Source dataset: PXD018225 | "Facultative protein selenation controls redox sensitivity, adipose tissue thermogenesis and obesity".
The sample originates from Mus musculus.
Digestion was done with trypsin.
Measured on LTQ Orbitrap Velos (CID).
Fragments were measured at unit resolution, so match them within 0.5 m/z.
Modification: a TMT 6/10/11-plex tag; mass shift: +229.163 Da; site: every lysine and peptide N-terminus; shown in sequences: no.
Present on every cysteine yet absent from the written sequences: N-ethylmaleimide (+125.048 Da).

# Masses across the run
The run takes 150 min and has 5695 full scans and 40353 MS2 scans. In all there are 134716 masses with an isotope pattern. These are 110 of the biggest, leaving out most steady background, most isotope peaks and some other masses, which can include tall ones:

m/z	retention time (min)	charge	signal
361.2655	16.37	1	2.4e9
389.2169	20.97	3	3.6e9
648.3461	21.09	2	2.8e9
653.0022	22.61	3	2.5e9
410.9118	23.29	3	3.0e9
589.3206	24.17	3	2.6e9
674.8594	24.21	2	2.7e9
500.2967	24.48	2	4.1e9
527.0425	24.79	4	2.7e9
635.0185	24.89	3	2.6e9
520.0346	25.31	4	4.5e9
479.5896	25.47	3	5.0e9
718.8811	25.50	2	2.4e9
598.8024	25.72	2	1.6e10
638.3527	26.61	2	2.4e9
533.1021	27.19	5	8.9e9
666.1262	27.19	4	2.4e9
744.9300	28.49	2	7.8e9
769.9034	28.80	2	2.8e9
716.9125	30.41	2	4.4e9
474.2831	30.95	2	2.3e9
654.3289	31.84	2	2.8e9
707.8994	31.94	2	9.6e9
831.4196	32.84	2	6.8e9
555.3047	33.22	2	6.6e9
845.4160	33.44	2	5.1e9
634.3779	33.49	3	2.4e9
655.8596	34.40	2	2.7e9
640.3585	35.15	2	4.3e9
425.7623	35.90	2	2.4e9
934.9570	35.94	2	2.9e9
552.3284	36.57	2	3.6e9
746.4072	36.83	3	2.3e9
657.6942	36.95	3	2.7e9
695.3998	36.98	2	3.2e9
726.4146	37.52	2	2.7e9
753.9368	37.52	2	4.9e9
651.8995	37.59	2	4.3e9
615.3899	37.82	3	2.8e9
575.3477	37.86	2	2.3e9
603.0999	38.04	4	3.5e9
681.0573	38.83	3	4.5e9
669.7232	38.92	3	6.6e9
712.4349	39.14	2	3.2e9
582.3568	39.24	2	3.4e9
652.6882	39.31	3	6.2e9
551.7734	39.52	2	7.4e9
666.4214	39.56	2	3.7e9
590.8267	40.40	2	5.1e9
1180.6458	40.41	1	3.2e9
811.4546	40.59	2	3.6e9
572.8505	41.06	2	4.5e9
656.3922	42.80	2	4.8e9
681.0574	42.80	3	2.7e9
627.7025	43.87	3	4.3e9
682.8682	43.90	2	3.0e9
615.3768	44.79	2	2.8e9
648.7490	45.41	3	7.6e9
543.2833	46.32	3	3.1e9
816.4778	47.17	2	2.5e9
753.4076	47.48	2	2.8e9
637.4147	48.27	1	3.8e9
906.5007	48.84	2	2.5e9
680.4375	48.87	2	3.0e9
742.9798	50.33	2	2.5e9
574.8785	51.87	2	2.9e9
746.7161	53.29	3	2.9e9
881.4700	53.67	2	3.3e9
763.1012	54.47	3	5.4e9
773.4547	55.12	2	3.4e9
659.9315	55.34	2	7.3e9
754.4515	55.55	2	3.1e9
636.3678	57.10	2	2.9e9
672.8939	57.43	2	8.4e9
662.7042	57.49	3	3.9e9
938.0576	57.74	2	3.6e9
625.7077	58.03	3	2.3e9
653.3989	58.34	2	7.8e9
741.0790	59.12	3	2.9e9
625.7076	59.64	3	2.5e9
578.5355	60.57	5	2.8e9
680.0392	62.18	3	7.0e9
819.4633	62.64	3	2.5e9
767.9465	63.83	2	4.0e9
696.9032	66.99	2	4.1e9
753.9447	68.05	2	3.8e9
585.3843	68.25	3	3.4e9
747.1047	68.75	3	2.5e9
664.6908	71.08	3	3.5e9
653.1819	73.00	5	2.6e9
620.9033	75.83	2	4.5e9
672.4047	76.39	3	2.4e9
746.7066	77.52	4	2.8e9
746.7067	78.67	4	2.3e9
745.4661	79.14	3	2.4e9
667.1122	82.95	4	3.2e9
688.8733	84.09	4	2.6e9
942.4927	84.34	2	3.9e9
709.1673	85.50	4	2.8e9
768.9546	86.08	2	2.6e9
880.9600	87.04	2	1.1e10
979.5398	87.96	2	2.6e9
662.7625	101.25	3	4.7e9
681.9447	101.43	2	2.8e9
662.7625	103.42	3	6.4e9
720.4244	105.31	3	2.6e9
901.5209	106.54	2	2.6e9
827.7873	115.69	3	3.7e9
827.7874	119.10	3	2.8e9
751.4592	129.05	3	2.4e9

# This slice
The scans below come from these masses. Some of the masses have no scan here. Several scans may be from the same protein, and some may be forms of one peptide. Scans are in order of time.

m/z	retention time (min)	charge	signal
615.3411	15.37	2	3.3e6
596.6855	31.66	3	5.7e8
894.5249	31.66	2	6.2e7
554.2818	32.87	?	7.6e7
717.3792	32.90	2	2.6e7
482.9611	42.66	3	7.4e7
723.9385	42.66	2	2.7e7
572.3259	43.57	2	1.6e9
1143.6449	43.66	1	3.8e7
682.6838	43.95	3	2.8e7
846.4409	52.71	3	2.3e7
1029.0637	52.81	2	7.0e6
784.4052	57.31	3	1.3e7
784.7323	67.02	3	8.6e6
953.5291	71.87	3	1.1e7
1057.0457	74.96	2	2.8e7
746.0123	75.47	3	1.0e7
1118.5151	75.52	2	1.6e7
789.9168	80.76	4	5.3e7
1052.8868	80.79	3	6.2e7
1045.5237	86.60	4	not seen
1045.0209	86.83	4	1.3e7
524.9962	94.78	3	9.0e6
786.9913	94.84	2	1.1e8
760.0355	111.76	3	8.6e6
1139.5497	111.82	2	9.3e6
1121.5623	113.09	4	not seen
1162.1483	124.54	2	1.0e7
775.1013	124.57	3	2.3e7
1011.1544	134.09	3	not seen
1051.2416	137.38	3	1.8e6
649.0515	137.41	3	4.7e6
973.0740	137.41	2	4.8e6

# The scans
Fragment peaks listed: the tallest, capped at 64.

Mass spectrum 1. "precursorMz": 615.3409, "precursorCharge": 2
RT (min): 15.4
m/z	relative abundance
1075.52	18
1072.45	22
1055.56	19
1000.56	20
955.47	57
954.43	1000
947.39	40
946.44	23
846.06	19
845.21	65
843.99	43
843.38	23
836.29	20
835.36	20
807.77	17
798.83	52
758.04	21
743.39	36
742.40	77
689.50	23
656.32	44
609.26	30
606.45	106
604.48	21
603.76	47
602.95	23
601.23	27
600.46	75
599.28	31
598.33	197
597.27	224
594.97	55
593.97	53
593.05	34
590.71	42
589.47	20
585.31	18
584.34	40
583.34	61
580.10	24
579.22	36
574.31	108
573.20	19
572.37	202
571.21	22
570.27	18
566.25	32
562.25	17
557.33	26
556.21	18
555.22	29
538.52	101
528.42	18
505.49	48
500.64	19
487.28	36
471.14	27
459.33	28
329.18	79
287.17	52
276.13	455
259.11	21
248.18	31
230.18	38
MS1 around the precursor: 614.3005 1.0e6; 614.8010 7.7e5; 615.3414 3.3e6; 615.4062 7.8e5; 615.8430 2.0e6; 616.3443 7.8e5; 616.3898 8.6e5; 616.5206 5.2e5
Leading candidate: SGLSPAPDTR (99%)
From: Sialoadhesin (Siglec1, Q62230)
Fragment ions: 276.13: y_2; 656.32: y_6; 487.28: b_3; 574.31: b_4; 742.40: b_6; 954.43: b_8; 1055.56: b_9; 259.11: y_2-NH3; 471.14: y_4-NH3; 459.33: a_3; 606.45: precursor-H2O++; 955.47: b_8 M+1

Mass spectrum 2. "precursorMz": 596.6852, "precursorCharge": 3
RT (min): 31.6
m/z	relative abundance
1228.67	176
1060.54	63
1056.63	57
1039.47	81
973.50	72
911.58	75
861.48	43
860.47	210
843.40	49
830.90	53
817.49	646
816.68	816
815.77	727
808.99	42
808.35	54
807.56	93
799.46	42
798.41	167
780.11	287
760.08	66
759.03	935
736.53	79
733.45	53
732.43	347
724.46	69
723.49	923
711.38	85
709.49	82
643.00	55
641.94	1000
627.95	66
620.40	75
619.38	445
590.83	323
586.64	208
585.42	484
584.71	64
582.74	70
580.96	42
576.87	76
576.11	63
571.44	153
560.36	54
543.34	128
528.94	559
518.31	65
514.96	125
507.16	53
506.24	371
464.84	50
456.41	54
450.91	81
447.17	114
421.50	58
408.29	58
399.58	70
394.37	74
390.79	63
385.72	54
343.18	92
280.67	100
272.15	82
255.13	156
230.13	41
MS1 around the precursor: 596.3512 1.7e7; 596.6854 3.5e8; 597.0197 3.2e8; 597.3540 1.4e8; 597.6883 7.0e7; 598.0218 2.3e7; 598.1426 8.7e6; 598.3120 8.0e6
Leading candidate: SSRPASLQILYAPR (99%)
From: Sialoadhesin (Siglec1, Q62230)
Fragment ions: 272.15: y_2; 343.18: y_3; 506.24: y_4; 619.38: y_5; 732.43: y_6; 860.47: y_7; 973.50: y_8; 1060.54: y_9; 1228.67: y_11; 736.53: y_13++; 560.36: b_3; 280.67: b_3++; 408.29: b_6++; 464.84: b_7++; 1056.63: b_8; 528.94: b_8++; 585.42: b_9++; 641.94: b_10++; 723.49: b_11++; 759.03: b_12++; 807.56: b_13++; 255.13: y_2-NH3; 843.40: y_7-NH3; 543.34: b_3-NH3; 711.38: b_5-NH3; 798.41: b_6-NH3 or b_13-H2O++; 590.83: precursor-H2O+++; 507.16: y_4 M+1; 620.40: y_5 M+1; 733.45: y_6 M+1; 861.48: y_7 M+1

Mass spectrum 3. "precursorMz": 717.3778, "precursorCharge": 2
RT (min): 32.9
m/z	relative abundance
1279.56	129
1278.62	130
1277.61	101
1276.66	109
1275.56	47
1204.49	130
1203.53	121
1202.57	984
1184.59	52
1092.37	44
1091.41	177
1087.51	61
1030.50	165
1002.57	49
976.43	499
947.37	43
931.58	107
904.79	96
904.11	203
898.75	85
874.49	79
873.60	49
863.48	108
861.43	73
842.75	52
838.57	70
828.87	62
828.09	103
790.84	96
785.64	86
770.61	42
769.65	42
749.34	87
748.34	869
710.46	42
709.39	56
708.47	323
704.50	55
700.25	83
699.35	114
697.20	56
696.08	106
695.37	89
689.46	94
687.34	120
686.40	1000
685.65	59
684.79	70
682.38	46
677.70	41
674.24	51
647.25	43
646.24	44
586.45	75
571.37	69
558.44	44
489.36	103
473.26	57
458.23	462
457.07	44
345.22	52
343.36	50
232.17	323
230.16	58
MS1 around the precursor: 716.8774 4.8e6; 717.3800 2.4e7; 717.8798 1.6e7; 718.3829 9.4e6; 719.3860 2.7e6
Leading candidate: LDLDTSGVGDGR (99%)
From: Sialoadhesin (Siglec1, Q62230)
Fragment ions: 232.17: y_2; 748.34: y_8; 863.48: y_9; 976.43: y_10; 1091.41: y_11; 343.36: b_1; 458.23: b_2; 571.37: b_3; 686.40: b_4; 874.49: b_6; 931.58: b_7; 1030.50: b_8; 1087.51: b_9; 1202.57: b_10; 1184.59: b_10-H2O; 1002.57: a_8; 708.47: precursor-H2O++; 687.34: b_4 M+1; 749.34: y_8 M+1; 1092.37: y_11 M+1; 1203.53: b_10 M+1

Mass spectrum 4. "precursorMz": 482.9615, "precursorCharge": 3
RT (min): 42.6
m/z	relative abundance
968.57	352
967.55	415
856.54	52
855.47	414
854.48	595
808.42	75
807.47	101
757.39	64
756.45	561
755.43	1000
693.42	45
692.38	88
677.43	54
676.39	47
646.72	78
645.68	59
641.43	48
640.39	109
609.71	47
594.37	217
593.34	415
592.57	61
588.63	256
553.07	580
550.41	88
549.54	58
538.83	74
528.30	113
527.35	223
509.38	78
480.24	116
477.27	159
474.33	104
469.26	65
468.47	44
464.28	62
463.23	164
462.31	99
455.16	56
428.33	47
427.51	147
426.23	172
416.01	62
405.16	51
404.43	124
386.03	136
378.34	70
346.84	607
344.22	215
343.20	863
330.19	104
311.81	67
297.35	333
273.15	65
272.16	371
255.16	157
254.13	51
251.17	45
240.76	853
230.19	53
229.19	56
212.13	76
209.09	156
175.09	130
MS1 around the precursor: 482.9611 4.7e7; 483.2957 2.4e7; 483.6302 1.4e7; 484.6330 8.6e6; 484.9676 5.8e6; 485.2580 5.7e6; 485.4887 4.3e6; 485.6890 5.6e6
Leading candidate: PVTLDVLHAPR (99%)
From: Sialoadhesin (Siglec1, Q62230)
Fragment ions: 175.09: y_1; 272.16: y_2; 343.20: y_3; 480.24: y_4; 240.76: y_4++; 593.34: y_5; 297.35: y_5++; 692.38: y_6; 346.84: y_6++; 807.47: y_7; 404.43: y_7++; 426.23: b_2; 527.35: b_3; 640.39: b_4; 755.43: b_5; 378.34: b_5++; 854.48: b_6; 967.55: b_7; 553.07: b_8++; 588.63: b_9++; 254.13: y_2-H2O; 255.16: y_2-NH3; 462.31: y_4-H2O; 463.23: y_4-NH3; 509.38: b_3-H2O; 477.27: precursor-H2O+++; 464.28: y_4-NH3 M+1; 594.37: y_5 M+1; 641.43: b_4 M+1; 693.42: y_6 M+1; 756.45: b_5 M+1; 855.47: b_6 M+1

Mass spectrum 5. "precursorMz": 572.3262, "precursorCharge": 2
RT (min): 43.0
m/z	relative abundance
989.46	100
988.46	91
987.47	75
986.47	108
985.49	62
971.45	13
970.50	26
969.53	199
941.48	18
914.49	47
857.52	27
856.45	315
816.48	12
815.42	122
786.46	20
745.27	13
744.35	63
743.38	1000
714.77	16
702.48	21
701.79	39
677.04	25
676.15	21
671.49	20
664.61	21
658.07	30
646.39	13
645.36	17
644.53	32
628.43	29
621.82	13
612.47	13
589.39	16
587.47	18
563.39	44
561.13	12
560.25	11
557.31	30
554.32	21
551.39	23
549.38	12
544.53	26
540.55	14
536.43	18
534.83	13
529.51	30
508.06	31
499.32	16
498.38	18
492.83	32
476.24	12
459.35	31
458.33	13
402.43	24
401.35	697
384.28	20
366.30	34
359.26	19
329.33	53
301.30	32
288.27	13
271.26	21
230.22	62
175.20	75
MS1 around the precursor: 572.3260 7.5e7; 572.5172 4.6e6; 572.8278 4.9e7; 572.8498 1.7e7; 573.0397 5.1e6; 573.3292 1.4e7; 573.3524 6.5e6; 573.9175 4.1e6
Leading candidate: VCADLIR (99%)
From: Small ribosomal subunit protein uS10 (Rps20, P60867)
Fragment ions: 175.20: y_1; 288.27: y_2; 401.35: y_3; 815.42: y_6; 329.33: b_1; 557.31: b_2; 628.43: b_3; 743.38: b_4; 856.45: b_5; 969.53: b_6; 271.26: y_2-NH3; 384.28: y_3-NH3; 301.30: a_1; 563.39: precursor-H2O++; 402.43: y_3 M+1; 744.35: b_4 M+1; 816.48: y_6 M+1; 857.52: b_5 M+1; 970.50: b_6 M+1

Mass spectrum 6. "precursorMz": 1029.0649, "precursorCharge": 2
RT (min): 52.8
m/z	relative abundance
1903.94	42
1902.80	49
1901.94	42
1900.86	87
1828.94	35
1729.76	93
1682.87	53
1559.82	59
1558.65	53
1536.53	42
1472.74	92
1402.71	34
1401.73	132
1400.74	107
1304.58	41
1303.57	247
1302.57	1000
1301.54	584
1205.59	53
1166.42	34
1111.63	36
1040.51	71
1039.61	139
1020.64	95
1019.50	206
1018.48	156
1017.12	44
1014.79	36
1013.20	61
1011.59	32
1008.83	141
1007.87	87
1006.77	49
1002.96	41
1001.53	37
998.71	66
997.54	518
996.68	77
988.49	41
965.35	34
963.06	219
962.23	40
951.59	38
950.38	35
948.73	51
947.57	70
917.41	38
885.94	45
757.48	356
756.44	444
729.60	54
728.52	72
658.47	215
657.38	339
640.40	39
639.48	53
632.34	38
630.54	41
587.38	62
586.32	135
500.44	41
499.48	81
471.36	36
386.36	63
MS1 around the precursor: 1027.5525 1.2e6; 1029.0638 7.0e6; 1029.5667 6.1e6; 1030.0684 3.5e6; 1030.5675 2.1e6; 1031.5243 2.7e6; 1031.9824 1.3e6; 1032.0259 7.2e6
Leading candidate: VGLSAVPADACSGAQK (99%)
From: N-acylneuraminate cytidylyltransferase (Cmas, Q99KK2)
Fragment ions: 632.34: y_4; 947.57: y_6; 1018.48: y_7; 1301.54: y_10; 1400.74: y_11; 1558.65: y_13; 386.36: b_2; 499.48: b_3; 586.32: b_4; 657.38: b_5; 756.44: b_6; 1039.61: b_9; 1001.53: y_7-NH3; 639.48: b_5-H2O; 471.36: a_3; 728.52: a_6; 1011.59: a_9; 587.38: b_4 M+1; 948.73: y_6 M+1; 1040.51: b_9 M+1; 1559.82: y_13 M+1

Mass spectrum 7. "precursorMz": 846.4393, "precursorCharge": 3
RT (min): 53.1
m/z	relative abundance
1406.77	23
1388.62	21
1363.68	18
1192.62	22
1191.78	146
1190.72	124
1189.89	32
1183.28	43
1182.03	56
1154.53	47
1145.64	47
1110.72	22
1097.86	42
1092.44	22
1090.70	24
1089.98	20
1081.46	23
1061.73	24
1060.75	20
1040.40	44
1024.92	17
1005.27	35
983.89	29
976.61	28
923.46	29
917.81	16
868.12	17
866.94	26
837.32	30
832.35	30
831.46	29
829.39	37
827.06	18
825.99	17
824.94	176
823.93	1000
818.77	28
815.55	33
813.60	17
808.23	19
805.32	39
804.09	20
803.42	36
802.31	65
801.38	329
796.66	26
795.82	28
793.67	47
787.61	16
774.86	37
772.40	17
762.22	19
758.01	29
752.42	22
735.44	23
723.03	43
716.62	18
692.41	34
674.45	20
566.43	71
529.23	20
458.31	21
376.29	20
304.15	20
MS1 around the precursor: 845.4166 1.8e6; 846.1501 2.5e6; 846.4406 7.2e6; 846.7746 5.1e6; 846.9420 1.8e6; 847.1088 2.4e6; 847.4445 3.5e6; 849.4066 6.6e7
Leading candidate: EVAYLGNEVSDEECLKR (90%)
From: N-acylneuraminate cytidylyltransferase (Cmas, Q99KK2)
Fragment ions: 566.43: y_6++; 866.94: y_12++; 923.46: y_13++; 1005.27: y_14++; 458.31: b_2; 692.41: b_4; 805.32: b_5; 976.61: b_7; 1406.77: b_11; 1182.03: b_16++; 823.93: b_13-H2O++

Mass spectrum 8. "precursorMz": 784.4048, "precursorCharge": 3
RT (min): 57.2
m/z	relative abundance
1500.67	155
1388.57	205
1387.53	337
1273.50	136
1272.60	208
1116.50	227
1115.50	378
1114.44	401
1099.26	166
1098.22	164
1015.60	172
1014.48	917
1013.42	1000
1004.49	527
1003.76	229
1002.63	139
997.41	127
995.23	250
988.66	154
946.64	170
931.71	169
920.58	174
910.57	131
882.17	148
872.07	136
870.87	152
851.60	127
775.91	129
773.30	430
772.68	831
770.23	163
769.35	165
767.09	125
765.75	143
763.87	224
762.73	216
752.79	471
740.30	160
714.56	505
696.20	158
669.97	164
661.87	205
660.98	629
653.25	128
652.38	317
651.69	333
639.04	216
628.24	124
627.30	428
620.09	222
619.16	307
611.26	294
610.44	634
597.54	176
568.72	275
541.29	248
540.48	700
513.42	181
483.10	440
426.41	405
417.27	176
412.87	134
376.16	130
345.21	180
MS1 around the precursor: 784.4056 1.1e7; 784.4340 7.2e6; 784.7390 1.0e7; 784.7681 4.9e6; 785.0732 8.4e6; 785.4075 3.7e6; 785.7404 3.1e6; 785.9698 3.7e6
Leading candidate: NALVSHLDGTTPVCEDIGR (99%)
From: Cytochrome b-c1 complex subunit 1, mitochondrial (Uqcrc1, Q9CZ13)
Fragment ions: 345.21: y_3; 1013.42: y_8; 1114.44: y_9; 1272.60: y_11; 1387.53: y_12; 1500.67: y_13; 1004.49: y_18++; 627.30: b_4; 426.41: b_6++; 483.10: b_7++; 540.48: b_8++; 568.72: b_9++; 619.16: b_10++; 882.17: b_14++; 946.64: b_15++; 610.44: b_10-H2O++; 660.98: b_11-H2O++; 669.97: b_11++ or y_18+++; 628.24: b_4 M+1; 1273.50: y_11 M+1; 1388.57: y_12 M+1

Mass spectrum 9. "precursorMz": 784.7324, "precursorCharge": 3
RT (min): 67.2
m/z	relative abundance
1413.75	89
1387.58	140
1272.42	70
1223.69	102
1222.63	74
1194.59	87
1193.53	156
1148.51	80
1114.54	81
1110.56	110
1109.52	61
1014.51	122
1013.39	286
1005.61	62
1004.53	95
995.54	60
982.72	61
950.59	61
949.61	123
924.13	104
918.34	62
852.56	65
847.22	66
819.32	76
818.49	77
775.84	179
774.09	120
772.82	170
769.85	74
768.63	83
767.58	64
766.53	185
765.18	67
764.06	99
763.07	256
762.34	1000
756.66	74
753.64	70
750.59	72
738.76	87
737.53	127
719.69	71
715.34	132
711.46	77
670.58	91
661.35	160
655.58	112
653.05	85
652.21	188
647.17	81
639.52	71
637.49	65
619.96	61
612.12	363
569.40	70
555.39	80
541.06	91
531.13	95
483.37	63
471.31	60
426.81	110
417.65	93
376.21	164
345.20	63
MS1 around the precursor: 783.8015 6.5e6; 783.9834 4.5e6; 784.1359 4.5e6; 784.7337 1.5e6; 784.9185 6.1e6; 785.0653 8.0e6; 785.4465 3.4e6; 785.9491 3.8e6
Against scan 8, this peptide measures about 0.98 Da heavier. The peaks in common include scan 8's b_6++, b_7++, y_8, y_9, y_11 and y_12.
Leading candidate: N(deam)ALVSHLDGTTPVCEDIGR (98%)
From: Cytochrome b-c1 complex subunit 1, mitochondrial (Uqcrc1, Q9CZ13)
Fragment ions: 1013.39: y_8; 1114.54: y_9; 1272.42: y_11; 1387.58: y_12; 715.34: b_5; 852.56: b_6; 426.81: b_6++; 483.37: b_7++; 569.40: b_9++; 619.96: b_10++; 670.58: b_11++; 768.63: b_13++; 661.35: b_11-H2O++; 1004.53: b_16++ or y_18++; 1014.51: y_8 M+1

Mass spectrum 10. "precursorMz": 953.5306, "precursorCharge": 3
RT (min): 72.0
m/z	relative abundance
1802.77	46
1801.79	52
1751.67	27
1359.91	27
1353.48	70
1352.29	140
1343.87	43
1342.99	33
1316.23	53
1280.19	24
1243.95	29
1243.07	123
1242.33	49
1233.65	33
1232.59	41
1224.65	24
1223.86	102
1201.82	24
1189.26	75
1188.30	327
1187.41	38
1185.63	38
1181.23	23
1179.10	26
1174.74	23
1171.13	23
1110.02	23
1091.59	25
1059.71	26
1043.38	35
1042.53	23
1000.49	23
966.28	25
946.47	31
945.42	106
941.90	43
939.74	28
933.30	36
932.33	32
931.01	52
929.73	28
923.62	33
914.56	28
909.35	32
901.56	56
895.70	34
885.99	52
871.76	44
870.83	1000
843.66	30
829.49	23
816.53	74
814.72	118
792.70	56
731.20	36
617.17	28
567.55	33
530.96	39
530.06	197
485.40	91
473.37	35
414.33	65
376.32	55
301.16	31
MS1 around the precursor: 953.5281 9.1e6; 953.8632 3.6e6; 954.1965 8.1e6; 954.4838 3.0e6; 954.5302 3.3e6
Leading candidate: AIAPPYSLCQTGEDLPKDK (99%)
From: OTU domain-containing protein 4 (Otud4, B2RRE7)
Fragment ions: 376.32: y_1; 945.42: y_4; 530.06: y_5++; 1359.91: y_8; 731.20: y_9++; 301.16: b_1; 414.33: b_2; 485.40: b_3; 929.73: b_7; 1042.53: b_8; 843.66: b_13++; 1242.33: b_18++; 814.72: a_6; 946.47: y_4 M+1

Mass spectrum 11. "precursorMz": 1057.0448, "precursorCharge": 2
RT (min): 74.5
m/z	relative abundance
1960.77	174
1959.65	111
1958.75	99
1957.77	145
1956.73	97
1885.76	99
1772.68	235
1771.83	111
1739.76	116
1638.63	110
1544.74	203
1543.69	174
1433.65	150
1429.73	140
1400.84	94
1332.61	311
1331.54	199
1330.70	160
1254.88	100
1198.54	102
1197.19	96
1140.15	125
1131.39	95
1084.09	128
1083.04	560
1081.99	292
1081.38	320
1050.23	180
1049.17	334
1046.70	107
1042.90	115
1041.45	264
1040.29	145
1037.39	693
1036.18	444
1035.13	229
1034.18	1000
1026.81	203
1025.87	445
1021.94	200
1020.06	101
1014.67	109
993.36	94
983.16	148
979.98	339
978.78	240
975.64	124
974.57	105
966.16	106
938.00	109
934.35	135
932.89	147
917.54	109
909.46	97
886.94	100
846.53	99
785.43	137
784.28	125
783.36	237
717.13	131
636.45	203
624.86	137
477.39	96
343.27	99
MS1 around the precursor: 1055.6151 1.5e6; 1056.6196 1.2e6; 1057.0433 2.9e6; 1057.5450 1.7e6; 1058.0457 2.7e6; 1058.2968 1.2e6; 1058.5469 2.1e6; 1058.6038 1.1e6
Leading candidate: ICPDCQGPLTETK (60%)
From: Probable proline--tRNA ligase, mitochondrial (Pars2, Q8CFI5), if the peptide is right
Fragment ions: 477.39: y_2; 917.54: y_6; 974.57: y_7; 1330.70: y_9; 343.27: b_1; 783.36: b_4; 993.36: b_5-H2O; 784.28: b_4 M+1

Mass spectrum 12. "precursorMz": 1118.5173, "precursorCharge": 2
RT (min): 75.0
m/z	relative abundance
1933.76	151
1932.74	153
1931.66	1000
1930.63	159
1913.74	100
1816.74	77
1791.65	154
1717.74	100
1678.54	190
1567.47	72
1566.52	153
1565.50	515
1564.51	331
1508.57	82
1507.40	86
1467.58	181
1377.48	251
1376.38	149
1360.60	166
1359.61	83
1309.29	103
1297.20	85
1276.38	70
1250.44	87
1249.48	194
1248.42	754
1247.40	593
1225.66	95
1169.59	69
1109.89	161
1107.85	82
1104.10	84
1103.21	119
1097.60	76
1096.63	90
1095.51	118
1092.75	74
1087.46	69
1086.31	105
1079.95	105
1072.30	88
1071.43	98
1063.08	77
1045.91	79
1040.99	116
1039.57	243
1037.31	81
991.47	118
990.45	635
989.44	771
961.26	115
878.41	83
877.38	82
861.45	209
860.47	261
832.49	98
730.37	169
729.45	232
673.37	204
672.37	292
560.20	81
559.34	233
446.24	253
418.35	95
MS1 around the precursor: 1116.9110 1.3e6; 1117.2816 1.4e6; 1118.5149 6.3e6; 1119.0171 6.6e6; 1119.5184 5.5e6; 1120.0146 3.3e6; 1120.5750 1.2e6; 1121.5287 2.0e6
Leading candidate: SELLGMEPSGECEVDMR (99%)
From: Vesicle transport protein USE1 (Use1, Q9CQ56)
Fragment ions: 877.38: y_6; 1247.40: y_10; 1376.38: y_11; 1564.51: y_13; 446.24: b_2; 559.34: b_3; 672.37: b_4; 729.45: b_5; 860.47: b_6; 989.44: b_7; 1359.61: b_11; 418.35: a_2; 832.49: a_6; 560.20: b_3 M+1

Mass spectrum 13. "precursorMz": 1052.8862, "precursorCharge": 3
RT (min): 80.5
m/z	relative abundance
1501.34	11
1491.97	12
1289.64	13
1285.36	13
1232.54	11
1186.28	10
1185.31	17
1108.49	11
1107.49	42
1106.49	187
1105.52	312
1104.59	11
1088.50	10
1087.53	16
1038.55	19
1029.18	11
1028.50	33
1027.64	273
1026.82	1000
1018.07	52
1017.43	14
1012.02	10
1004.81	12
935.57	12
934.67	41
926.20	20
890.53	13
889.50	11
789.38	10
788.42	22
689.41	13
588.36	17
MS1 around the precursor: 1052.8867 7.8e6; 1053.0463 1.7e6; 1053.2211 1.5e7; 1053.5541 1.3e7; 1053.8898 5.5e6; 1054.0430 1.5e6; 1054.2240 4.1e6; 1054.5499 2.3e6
Leading candidate: GTTVTVTTDPSPPTITIPEELREGMER (90%)
From: Sialoadhesin (Siglec1, Q62230)
Fragment ions: 934.67: y_16++; 1026.82: y_18++; 788.42: b_6; 1105.52: b_9; 926.20: y_16-NH3++; 789.38: b_6 M+1; 1106.49: b_9 M+1

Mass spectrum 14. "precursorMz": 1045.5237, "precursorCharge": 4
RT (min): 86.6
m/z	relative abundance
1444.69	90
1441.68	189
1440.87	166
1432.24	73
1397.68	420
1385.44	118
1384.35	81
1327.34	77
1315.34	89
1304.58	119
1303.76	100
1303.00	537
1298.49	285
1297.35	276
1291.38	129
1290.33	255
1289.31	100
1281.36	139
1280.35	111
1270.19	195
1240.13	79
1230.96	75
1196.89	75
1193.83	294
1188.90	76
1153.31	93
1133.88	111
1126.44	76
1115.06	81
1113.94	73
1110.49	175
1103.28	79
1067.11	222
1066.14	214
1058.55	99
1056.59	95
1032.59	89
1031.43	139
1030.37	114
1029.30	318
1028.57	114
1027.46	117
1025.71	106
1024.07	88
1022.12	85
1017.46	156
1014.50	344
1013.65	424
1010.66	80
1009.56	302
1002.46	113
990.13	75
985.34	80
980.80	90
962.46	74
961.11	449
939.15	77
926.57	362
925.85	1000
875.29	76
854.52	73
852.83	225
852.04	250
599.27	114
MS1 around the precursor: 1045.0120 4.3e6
Leading candidate: LLYEIQNRDEQAFPALSSSSVSQSPSQNSNACVPR selected as M+2 (85%)
From: OTU domain-containing protein 4 (Otud4, B2RRE7)
Fragment ions: 599.27: y_4; 985.34: y_8; 980.80: y_18++; 1024.07: y_19++; 1025.71: y_28+++; 852.04: b_12++; 925.85: b_13++; 1009.56: b_15++; 1066.14: b_16++; 1153.31: b_18++; 1196.89: b_19++; 1240.13: b_20++; 1397.68: b_23++; 1440.87: b_24++; 854.52: y_7-NH3

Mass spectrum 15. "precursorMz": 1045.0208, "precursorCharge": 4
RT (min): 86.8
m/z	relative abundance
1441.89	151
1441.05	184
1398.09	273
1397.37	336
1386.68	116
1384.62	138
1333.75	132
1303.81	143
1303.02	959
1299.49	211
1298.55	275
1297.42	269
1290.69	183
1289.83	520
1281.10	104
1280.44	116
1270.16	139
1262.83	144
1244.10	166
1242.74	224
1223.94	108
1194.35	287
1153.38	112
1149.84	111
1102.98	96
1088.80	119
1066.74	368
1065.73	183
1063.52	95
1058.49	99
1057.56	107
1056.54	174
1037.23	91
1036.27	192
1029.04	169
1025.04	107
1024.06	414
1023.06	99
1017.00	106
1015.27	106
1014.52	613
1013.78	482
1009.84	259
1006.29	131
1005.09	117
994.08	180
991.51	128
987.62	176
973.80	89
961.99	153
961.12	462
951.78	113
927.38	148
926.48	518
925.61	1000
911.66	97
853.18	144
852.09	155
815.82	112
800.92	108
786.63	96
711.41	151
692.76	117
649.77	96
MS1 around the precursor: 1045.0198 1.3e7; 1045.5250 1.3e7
Leading candidate: LLYEIQNRDEQAFPALSSSSVSQSPSQNSNACVPR (90%)
From: OTU domain-containing protein 4 (Otud4, B2RRE7)
Fragment ions: 1297.42: y_11; 1384.62: y_12; 1024.06: y_19++; 852.09: b_12++; 925.61: b_13++; 1153.38: b_18++; 1289.83: b_21++; 1397.37: b_23++; 1441.05: b_24++; 1242.74: b_8-NH3; 1298.55: y_11 M+1

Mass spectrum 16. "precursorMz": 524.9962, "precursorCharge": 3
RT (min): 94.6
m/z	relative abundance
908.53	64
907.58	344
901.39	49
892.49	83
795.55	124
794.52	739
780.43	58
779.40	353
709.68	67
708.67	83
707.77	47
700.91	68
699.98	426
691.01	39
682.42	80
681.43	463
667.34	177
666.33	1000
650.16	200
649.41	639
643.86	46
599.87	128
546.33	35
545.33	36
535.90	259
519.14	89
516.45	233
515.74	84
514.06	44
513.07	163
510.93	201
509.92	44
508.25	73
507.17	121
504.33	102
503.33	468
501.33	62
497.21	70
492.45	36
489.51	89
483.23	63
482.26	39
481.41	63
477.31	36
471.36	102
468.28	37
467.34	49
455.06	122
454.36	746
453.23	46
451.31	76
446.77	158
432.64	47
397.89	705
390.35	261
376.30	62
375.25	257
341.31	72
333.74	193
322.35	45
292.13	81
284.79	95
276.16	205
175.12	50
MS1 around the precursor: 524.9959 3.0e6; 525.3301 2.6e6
Leading candidate: QLPLLLYQVTR (99%)
From: Probable proline--tRNA ligase, mitochondrial (Pars2, Q8CFI5)
Fragment ions: 175.12: y_1; 276.16: y_2; 375.25: y_3; 503.33: y_4; 666.33: y_5; 333.74: y_5++; 779.40: y_6; 390.35: y_6++; 892.49: y_7; 446.77: y_7++; 471.36: b_2; 284.79: b_3++; 681.43: b_4; 794.52: b_5; 397.89: b_5++; 907.58: b_6; 454.36: b_6++; 535.90: b_7++; 649.41: b_9++; 699.98: b_10++; 453.23: b_2-H2O; 691.01: b_10-H2O++; 519.14: precursor-H2O+++; 376.30: y_3 M+1; 504.33: y_4 M+1; 667.34: y_5 M+1; 682.42: b_4 M+1; 780.43: y_6 M+1; 795.55: b_5 M+1; 908.53: b_6 M+1

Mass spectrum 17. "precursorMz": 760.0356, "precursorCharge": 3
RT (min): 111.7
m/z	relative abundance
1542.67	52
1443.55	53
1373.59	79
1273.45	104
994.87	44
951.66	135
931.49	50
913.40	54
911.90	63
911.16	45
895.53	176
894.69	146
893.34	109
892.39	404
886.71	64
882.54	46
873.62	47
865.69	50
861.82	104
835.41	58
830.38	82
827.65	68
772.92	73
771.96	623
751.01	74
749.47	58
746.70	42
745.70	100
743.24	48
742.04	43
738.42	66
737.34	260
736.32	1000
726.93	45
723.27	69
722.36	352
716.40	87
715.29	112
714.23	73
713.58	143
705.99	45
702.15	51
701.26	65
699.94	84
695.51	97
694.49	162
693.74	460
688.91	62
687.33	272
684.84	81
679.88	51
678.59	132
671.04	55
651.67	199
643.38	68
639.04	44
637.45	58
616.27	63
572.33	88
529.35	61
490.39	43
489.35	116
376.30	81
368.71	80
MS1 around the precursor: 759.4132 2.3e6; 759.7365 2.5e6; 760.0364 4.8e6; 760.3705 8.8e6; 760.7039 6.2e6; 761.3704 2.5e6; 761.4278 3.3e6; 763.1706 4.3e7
Leading candidate: GELWDTCNIGVPWYDR (99%)
From: Glycogen [starch] synthase, muscle (Gys1, Q9Z1E4)
Fragment ions: 736.32: y_5; 368.71: y_5++; 835.41: y_6; 892.39: y_7; 529.35: b_3; 715.29: b_4; 830.38: b_5; 931.49: b_6; 1273.45: b_8; 637.45: b_8++; 693.74: b_9++; 1443.55: b_10; 722.36: b_10++; 1542.67: b_11; 771.96: b_11++; 994.87: b_14++; 684.84: b_9-H2O++; 713.58: b_10-H2O++; 687.33: a_4; 737.34: y_5 M+1; 893.34: y_7 M+1

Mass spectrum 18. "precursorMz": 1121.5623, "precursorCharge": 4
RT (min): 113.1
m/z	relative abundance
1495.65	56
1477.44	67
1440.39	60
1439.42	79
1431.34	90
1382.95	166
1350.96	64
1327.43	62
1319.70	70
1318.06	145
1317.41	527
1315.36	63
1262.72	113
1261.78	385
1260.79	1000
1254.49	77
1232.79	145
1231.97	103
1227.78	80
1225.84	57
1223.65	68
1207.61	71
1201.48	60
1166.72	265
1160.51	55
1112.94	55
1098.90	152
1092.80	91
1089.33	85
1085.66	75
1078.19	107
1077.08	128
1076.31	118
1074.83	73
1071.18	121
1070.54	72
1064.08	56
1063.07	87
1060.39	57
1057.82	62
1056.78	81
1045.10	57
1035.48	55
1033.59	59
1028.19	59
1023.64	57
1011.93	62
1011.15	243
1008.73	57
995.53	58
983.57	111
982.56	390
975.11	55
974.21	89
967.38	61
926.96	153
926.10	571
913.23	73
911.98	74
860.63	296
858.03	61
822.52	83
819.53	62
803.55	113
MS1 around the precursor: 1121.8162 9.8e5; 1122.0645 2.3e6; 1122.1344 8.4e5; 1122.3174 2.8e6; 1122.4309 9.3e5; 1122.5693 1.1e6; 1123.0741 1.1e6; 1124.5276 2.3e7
Leading candidate: HLIQTPSGCGEQNMIGMTPTVIAVHYLDSTDQWEK (90%)
From: Complement C3 (C3, Q2UVX4, Bos taurus), a common contaminant
Fragment ions: 819.53: y_4; 1035.48: y_6; 1231.97: y_19++; 1260.79: y_20++; 1317.41: y_21++; 1382.95: y_22++; 822.52: b_5; 803.55: b_12++; 860.63: b_13++; 926.10: b_14++; 982.56: b_15++; 1011.15: b_16++; 1076.31: b_17++; 1166.72: y_18++ or b_19-H2O++

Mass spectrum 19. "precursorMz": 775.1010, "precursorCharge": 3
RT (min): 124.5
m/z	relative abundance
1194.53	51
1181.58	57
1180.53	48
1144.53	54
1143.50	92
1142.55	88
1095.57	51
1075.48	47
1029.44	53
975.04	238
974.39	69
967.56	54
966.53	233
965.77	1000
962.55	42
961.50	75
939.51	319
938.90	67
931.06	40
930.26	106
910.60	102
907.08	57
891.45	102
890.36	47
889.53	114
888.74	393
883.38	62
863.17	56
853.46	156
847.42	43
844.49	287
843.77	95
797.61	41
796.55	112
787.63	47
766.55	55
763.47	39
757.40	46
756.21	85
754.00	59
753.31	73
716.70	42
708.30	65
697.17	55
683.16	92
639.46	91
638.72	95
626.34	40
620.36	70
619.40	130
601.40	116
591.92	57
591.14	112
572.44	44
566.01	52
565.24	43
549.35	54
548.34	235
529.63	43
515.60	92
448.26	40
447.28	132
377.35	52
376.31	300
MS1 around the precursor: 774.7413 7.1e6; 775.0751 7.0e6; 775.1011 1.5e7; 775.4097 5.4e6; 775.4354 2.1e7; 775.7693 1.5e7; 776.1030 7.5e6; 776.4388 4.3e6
Leading candidate: VELLYNPAFCSLATAK (90%)
From: Complement C3 (C3, Q2UVX4, Bos taurus), a common contaminant
Fragment ions: 376.31: y_1; 447.28: y_2; 548.34: y_3; 619.40: y_4; 1194.53: y_8; 847.42: b_5; 961.50: b_6; 638.72: b_9++; 796.55: b_11++; 888.74: b_13++; 601.40: y_4-H2O; 930.26: b_14-H2O++; 965.77: b_15-H2O++; 377.35: y_1 M+1; 448.26: y_2 M+1; 549.35: y_3 M+1; 620.36: y_4 M+1; 962.55: b_6 M+1

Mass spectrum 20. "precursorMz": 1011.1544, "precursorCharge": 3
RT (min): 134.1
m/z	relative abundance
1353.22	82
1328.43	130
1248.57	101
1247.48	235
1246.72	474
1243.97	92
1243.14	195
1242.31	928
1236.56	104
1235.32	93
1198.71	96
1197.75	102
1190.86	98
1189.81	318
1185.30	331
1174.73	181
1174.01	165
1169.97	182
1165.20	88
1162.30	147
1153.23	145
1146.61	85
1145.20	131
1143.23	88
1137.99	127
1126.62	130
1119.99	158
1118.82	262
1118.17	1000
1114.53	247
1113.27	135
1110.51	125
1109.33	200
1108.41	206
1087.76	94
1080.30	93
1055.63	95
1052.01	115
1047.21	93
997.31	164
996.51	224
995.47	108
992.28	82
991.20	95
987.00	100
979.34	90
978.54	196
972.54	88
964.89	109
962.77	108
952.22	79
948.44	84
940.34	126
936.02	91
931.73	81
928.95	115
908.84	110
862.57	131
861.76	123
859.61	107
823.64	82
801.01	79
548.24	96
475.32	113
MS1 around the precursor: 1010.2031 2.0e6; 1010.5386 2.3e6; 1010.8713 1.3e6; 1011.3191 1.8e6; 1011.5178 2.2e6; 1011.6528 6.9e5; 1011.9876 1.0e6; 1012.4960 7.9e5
Leading candidate: no reliable match

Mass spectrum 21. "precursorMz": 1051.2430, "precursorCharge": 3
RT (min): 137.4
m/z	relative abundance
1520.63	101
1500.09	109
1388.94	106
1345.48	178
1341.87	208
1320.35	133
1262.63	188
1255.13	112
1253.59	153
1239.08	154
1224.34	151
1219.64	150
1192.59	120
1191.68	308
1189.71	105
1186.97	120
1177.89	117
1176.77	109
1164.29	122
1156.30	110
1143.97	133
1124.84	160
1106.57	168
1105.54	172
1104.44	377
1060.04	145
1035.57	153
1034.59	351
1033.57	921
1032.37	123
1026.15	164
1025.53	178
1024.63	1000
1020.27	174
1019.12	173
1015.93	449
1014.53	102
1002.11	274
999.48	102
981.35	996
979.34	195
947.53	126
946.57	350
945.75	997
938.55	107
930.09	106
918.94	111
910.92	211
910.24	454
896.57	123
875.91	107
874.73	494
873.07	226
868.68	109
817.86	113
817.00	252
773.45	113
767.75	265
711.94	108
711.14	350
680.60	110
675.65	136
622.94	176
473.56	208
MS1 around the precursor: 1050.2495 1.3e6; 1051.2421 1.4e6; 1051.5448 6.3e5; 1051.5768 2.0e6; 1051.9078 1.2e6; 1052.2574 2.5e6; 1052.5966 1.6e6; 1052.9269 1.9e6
Leading candidate: unidentified

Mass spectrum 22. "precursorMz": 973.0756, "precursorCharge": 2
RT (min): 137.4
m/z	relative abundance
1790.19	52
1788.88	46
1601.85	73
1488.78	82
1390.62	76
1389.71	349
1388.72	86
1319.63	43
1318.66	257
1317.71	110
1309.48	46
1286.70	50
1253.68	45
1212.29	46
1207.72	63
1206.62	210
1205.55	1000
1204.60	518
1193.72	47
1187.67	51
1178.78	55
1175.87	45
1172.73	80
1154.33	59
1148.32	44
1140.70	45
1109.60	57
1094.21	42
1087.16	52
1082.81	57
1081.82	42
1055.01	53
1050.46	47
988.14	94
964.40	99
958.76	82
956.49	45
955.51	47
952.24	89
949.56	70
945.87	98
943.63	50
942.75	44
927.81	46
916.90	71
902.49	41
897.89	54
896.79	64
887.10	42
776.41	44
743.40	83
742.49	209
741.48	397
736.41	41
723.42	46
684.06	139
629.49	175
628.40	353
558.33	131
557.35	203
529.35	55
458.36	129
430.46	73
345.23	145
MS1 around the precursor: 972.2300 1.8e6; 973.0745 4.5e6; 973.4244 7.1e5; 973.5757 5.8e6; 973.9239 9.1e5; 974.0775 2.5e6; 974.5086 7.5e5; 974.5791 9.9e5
Leading candidate: DLVALPASLISQIGYR (99%)
From: Nucleus accumbens-associated protein 2 (Nacc2, Q9DCM7)
Fragment ions: 949.56: y_8; 1204.60: y_11; 1317.71: y_12; 1388.72: y_13; 345.23: b_1; 458.36: b_2; 557.35: b_3; 628.40: b_4; 741.48: b_5; 1109.60: b_9; 1187.67: y_11-NH3; 529.35: a_3; 964.40: precursor-H2O++; 629.49: b_4 M+1; 742.49: b_5 M+1

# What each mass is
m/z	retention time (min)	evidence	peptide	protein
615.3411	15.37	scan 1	SGLSPAPDTR	Siglec1
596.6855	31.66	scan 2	SSRPASLQILYAPR	Siglec1
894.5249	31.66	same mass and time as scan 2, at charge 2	SSRPASLQILYAPR	Siglec1
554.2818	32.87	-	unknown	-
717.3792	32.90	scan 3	LDLDTSGVGDGR	Siglec1
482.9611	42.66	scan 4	PVTLDVLHAPR	Siglec1
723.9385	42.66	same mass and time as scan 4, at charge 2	PVTLDVLHAPR	Siglec1
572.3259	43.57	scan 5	VCADLIR	Rps20
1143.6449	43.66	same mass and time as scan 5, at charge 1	VCADLIR	Rps20
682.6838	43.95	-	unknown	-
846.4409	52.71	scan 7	EVAYLGNEVSDEECLKR	Cmas
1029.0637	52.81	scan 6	VGLSAVPADACSGAQK	Cmas
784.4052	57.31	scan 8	NALVSHLDGTTPVCEDIGR	Uqcrc1
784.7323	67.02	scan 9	N(deam)ALVSHLDGTTPVCEDIGR	Uqcrc1
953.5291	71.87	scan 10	AIAPPYSLCQTGEDLPKDK	Otud4
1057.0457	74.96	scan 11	ICPDCQGPLTETK (uncertain)	Pars2, if the peptide is right
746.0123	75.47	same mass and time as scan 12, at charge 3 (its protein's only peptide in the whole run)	SELLGMEPSGECEVDMR	Use1 (rests on one peptide)
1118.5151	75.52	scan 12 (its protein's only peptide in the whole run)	SELLGMEPSGECEVDMR	Use1 (rests on one peptide)
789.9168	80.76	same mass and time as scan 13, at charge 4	GTTVTVTTDPSPPTITIPEELREGMER	Siglec1
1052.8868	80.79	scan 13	GTTVTVTTDPSPPTITIPEELREGMER	Siglec1
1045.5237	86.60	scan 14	LLYEIQNRDEQAFPALSSSSVSQSPSQNSNACVPR selected as M+2	Otud4
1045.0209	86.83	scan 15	LLYEIQNRDEQAFPALSSSSVSQSPSQNSNACVPR	Otud4
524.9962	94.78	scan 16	QLPLLLYQVTR	Pars2
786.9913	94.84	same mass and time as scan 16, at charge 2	QLPLLLYQVTR	Pars2
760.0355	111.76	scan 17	GELWDTCNIGVPWYDR	Gys1
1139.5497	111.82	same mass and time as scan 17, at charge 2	GELWDTCNIGVPWYDR	Gys1
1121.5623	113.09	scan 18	HLIQTPSGCGEQNMIGMTPTVIAVHYLDSTDQWEK	C3 of Bos taurus, a contaminant
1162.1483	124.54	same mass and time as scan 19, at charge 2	VELLYNPAFCSLATAK	C3 of Bos taurus, a contaminant
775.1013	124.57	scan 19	VELLYNPAFCSLATAK	C3 of Bos taurus, a contaminant
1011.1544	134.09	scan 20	unknown	-
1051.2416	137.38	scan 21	unknown	-
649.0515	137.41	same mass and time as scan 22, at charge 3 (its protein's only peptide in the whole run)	DLVALPASLISQIGYR	Nacc2 (rests on one peptide)
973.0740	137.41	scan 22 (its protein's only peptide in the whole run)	DLVALPASLISQIGYR	Nacc2 (rests on one peptide)

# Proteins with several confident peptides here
- Scans 1, 2, 3, 4 and 13: 5 peptides of Sialoadhesin (Siglec1, Q62230). These scans cover residues 130-156, 534-543, 608-619, 1159-1169 and 1330-1343 of its 1695 residues.
- Scans 6 and 7: 2 peptides of N-acylneuraminate cytidylyltransferase (Cmas, Q99KK2). These scans cover residues 365-397 of its 432 residues.
- Scans 10, 14 and 15: 2 peptides of OTU domain-containing protein 4 (Otud4, B2RRE7). These scans cover residues 457-491 and 673-691 of its 1107 residues.
- Scans 18 and 19: 2 peptides of Complement C3 (C3, Q2UVX4, Bos taurus), a common contaminant. These scans cover residues 863-878 and 1001-1035 of its 1661 residues.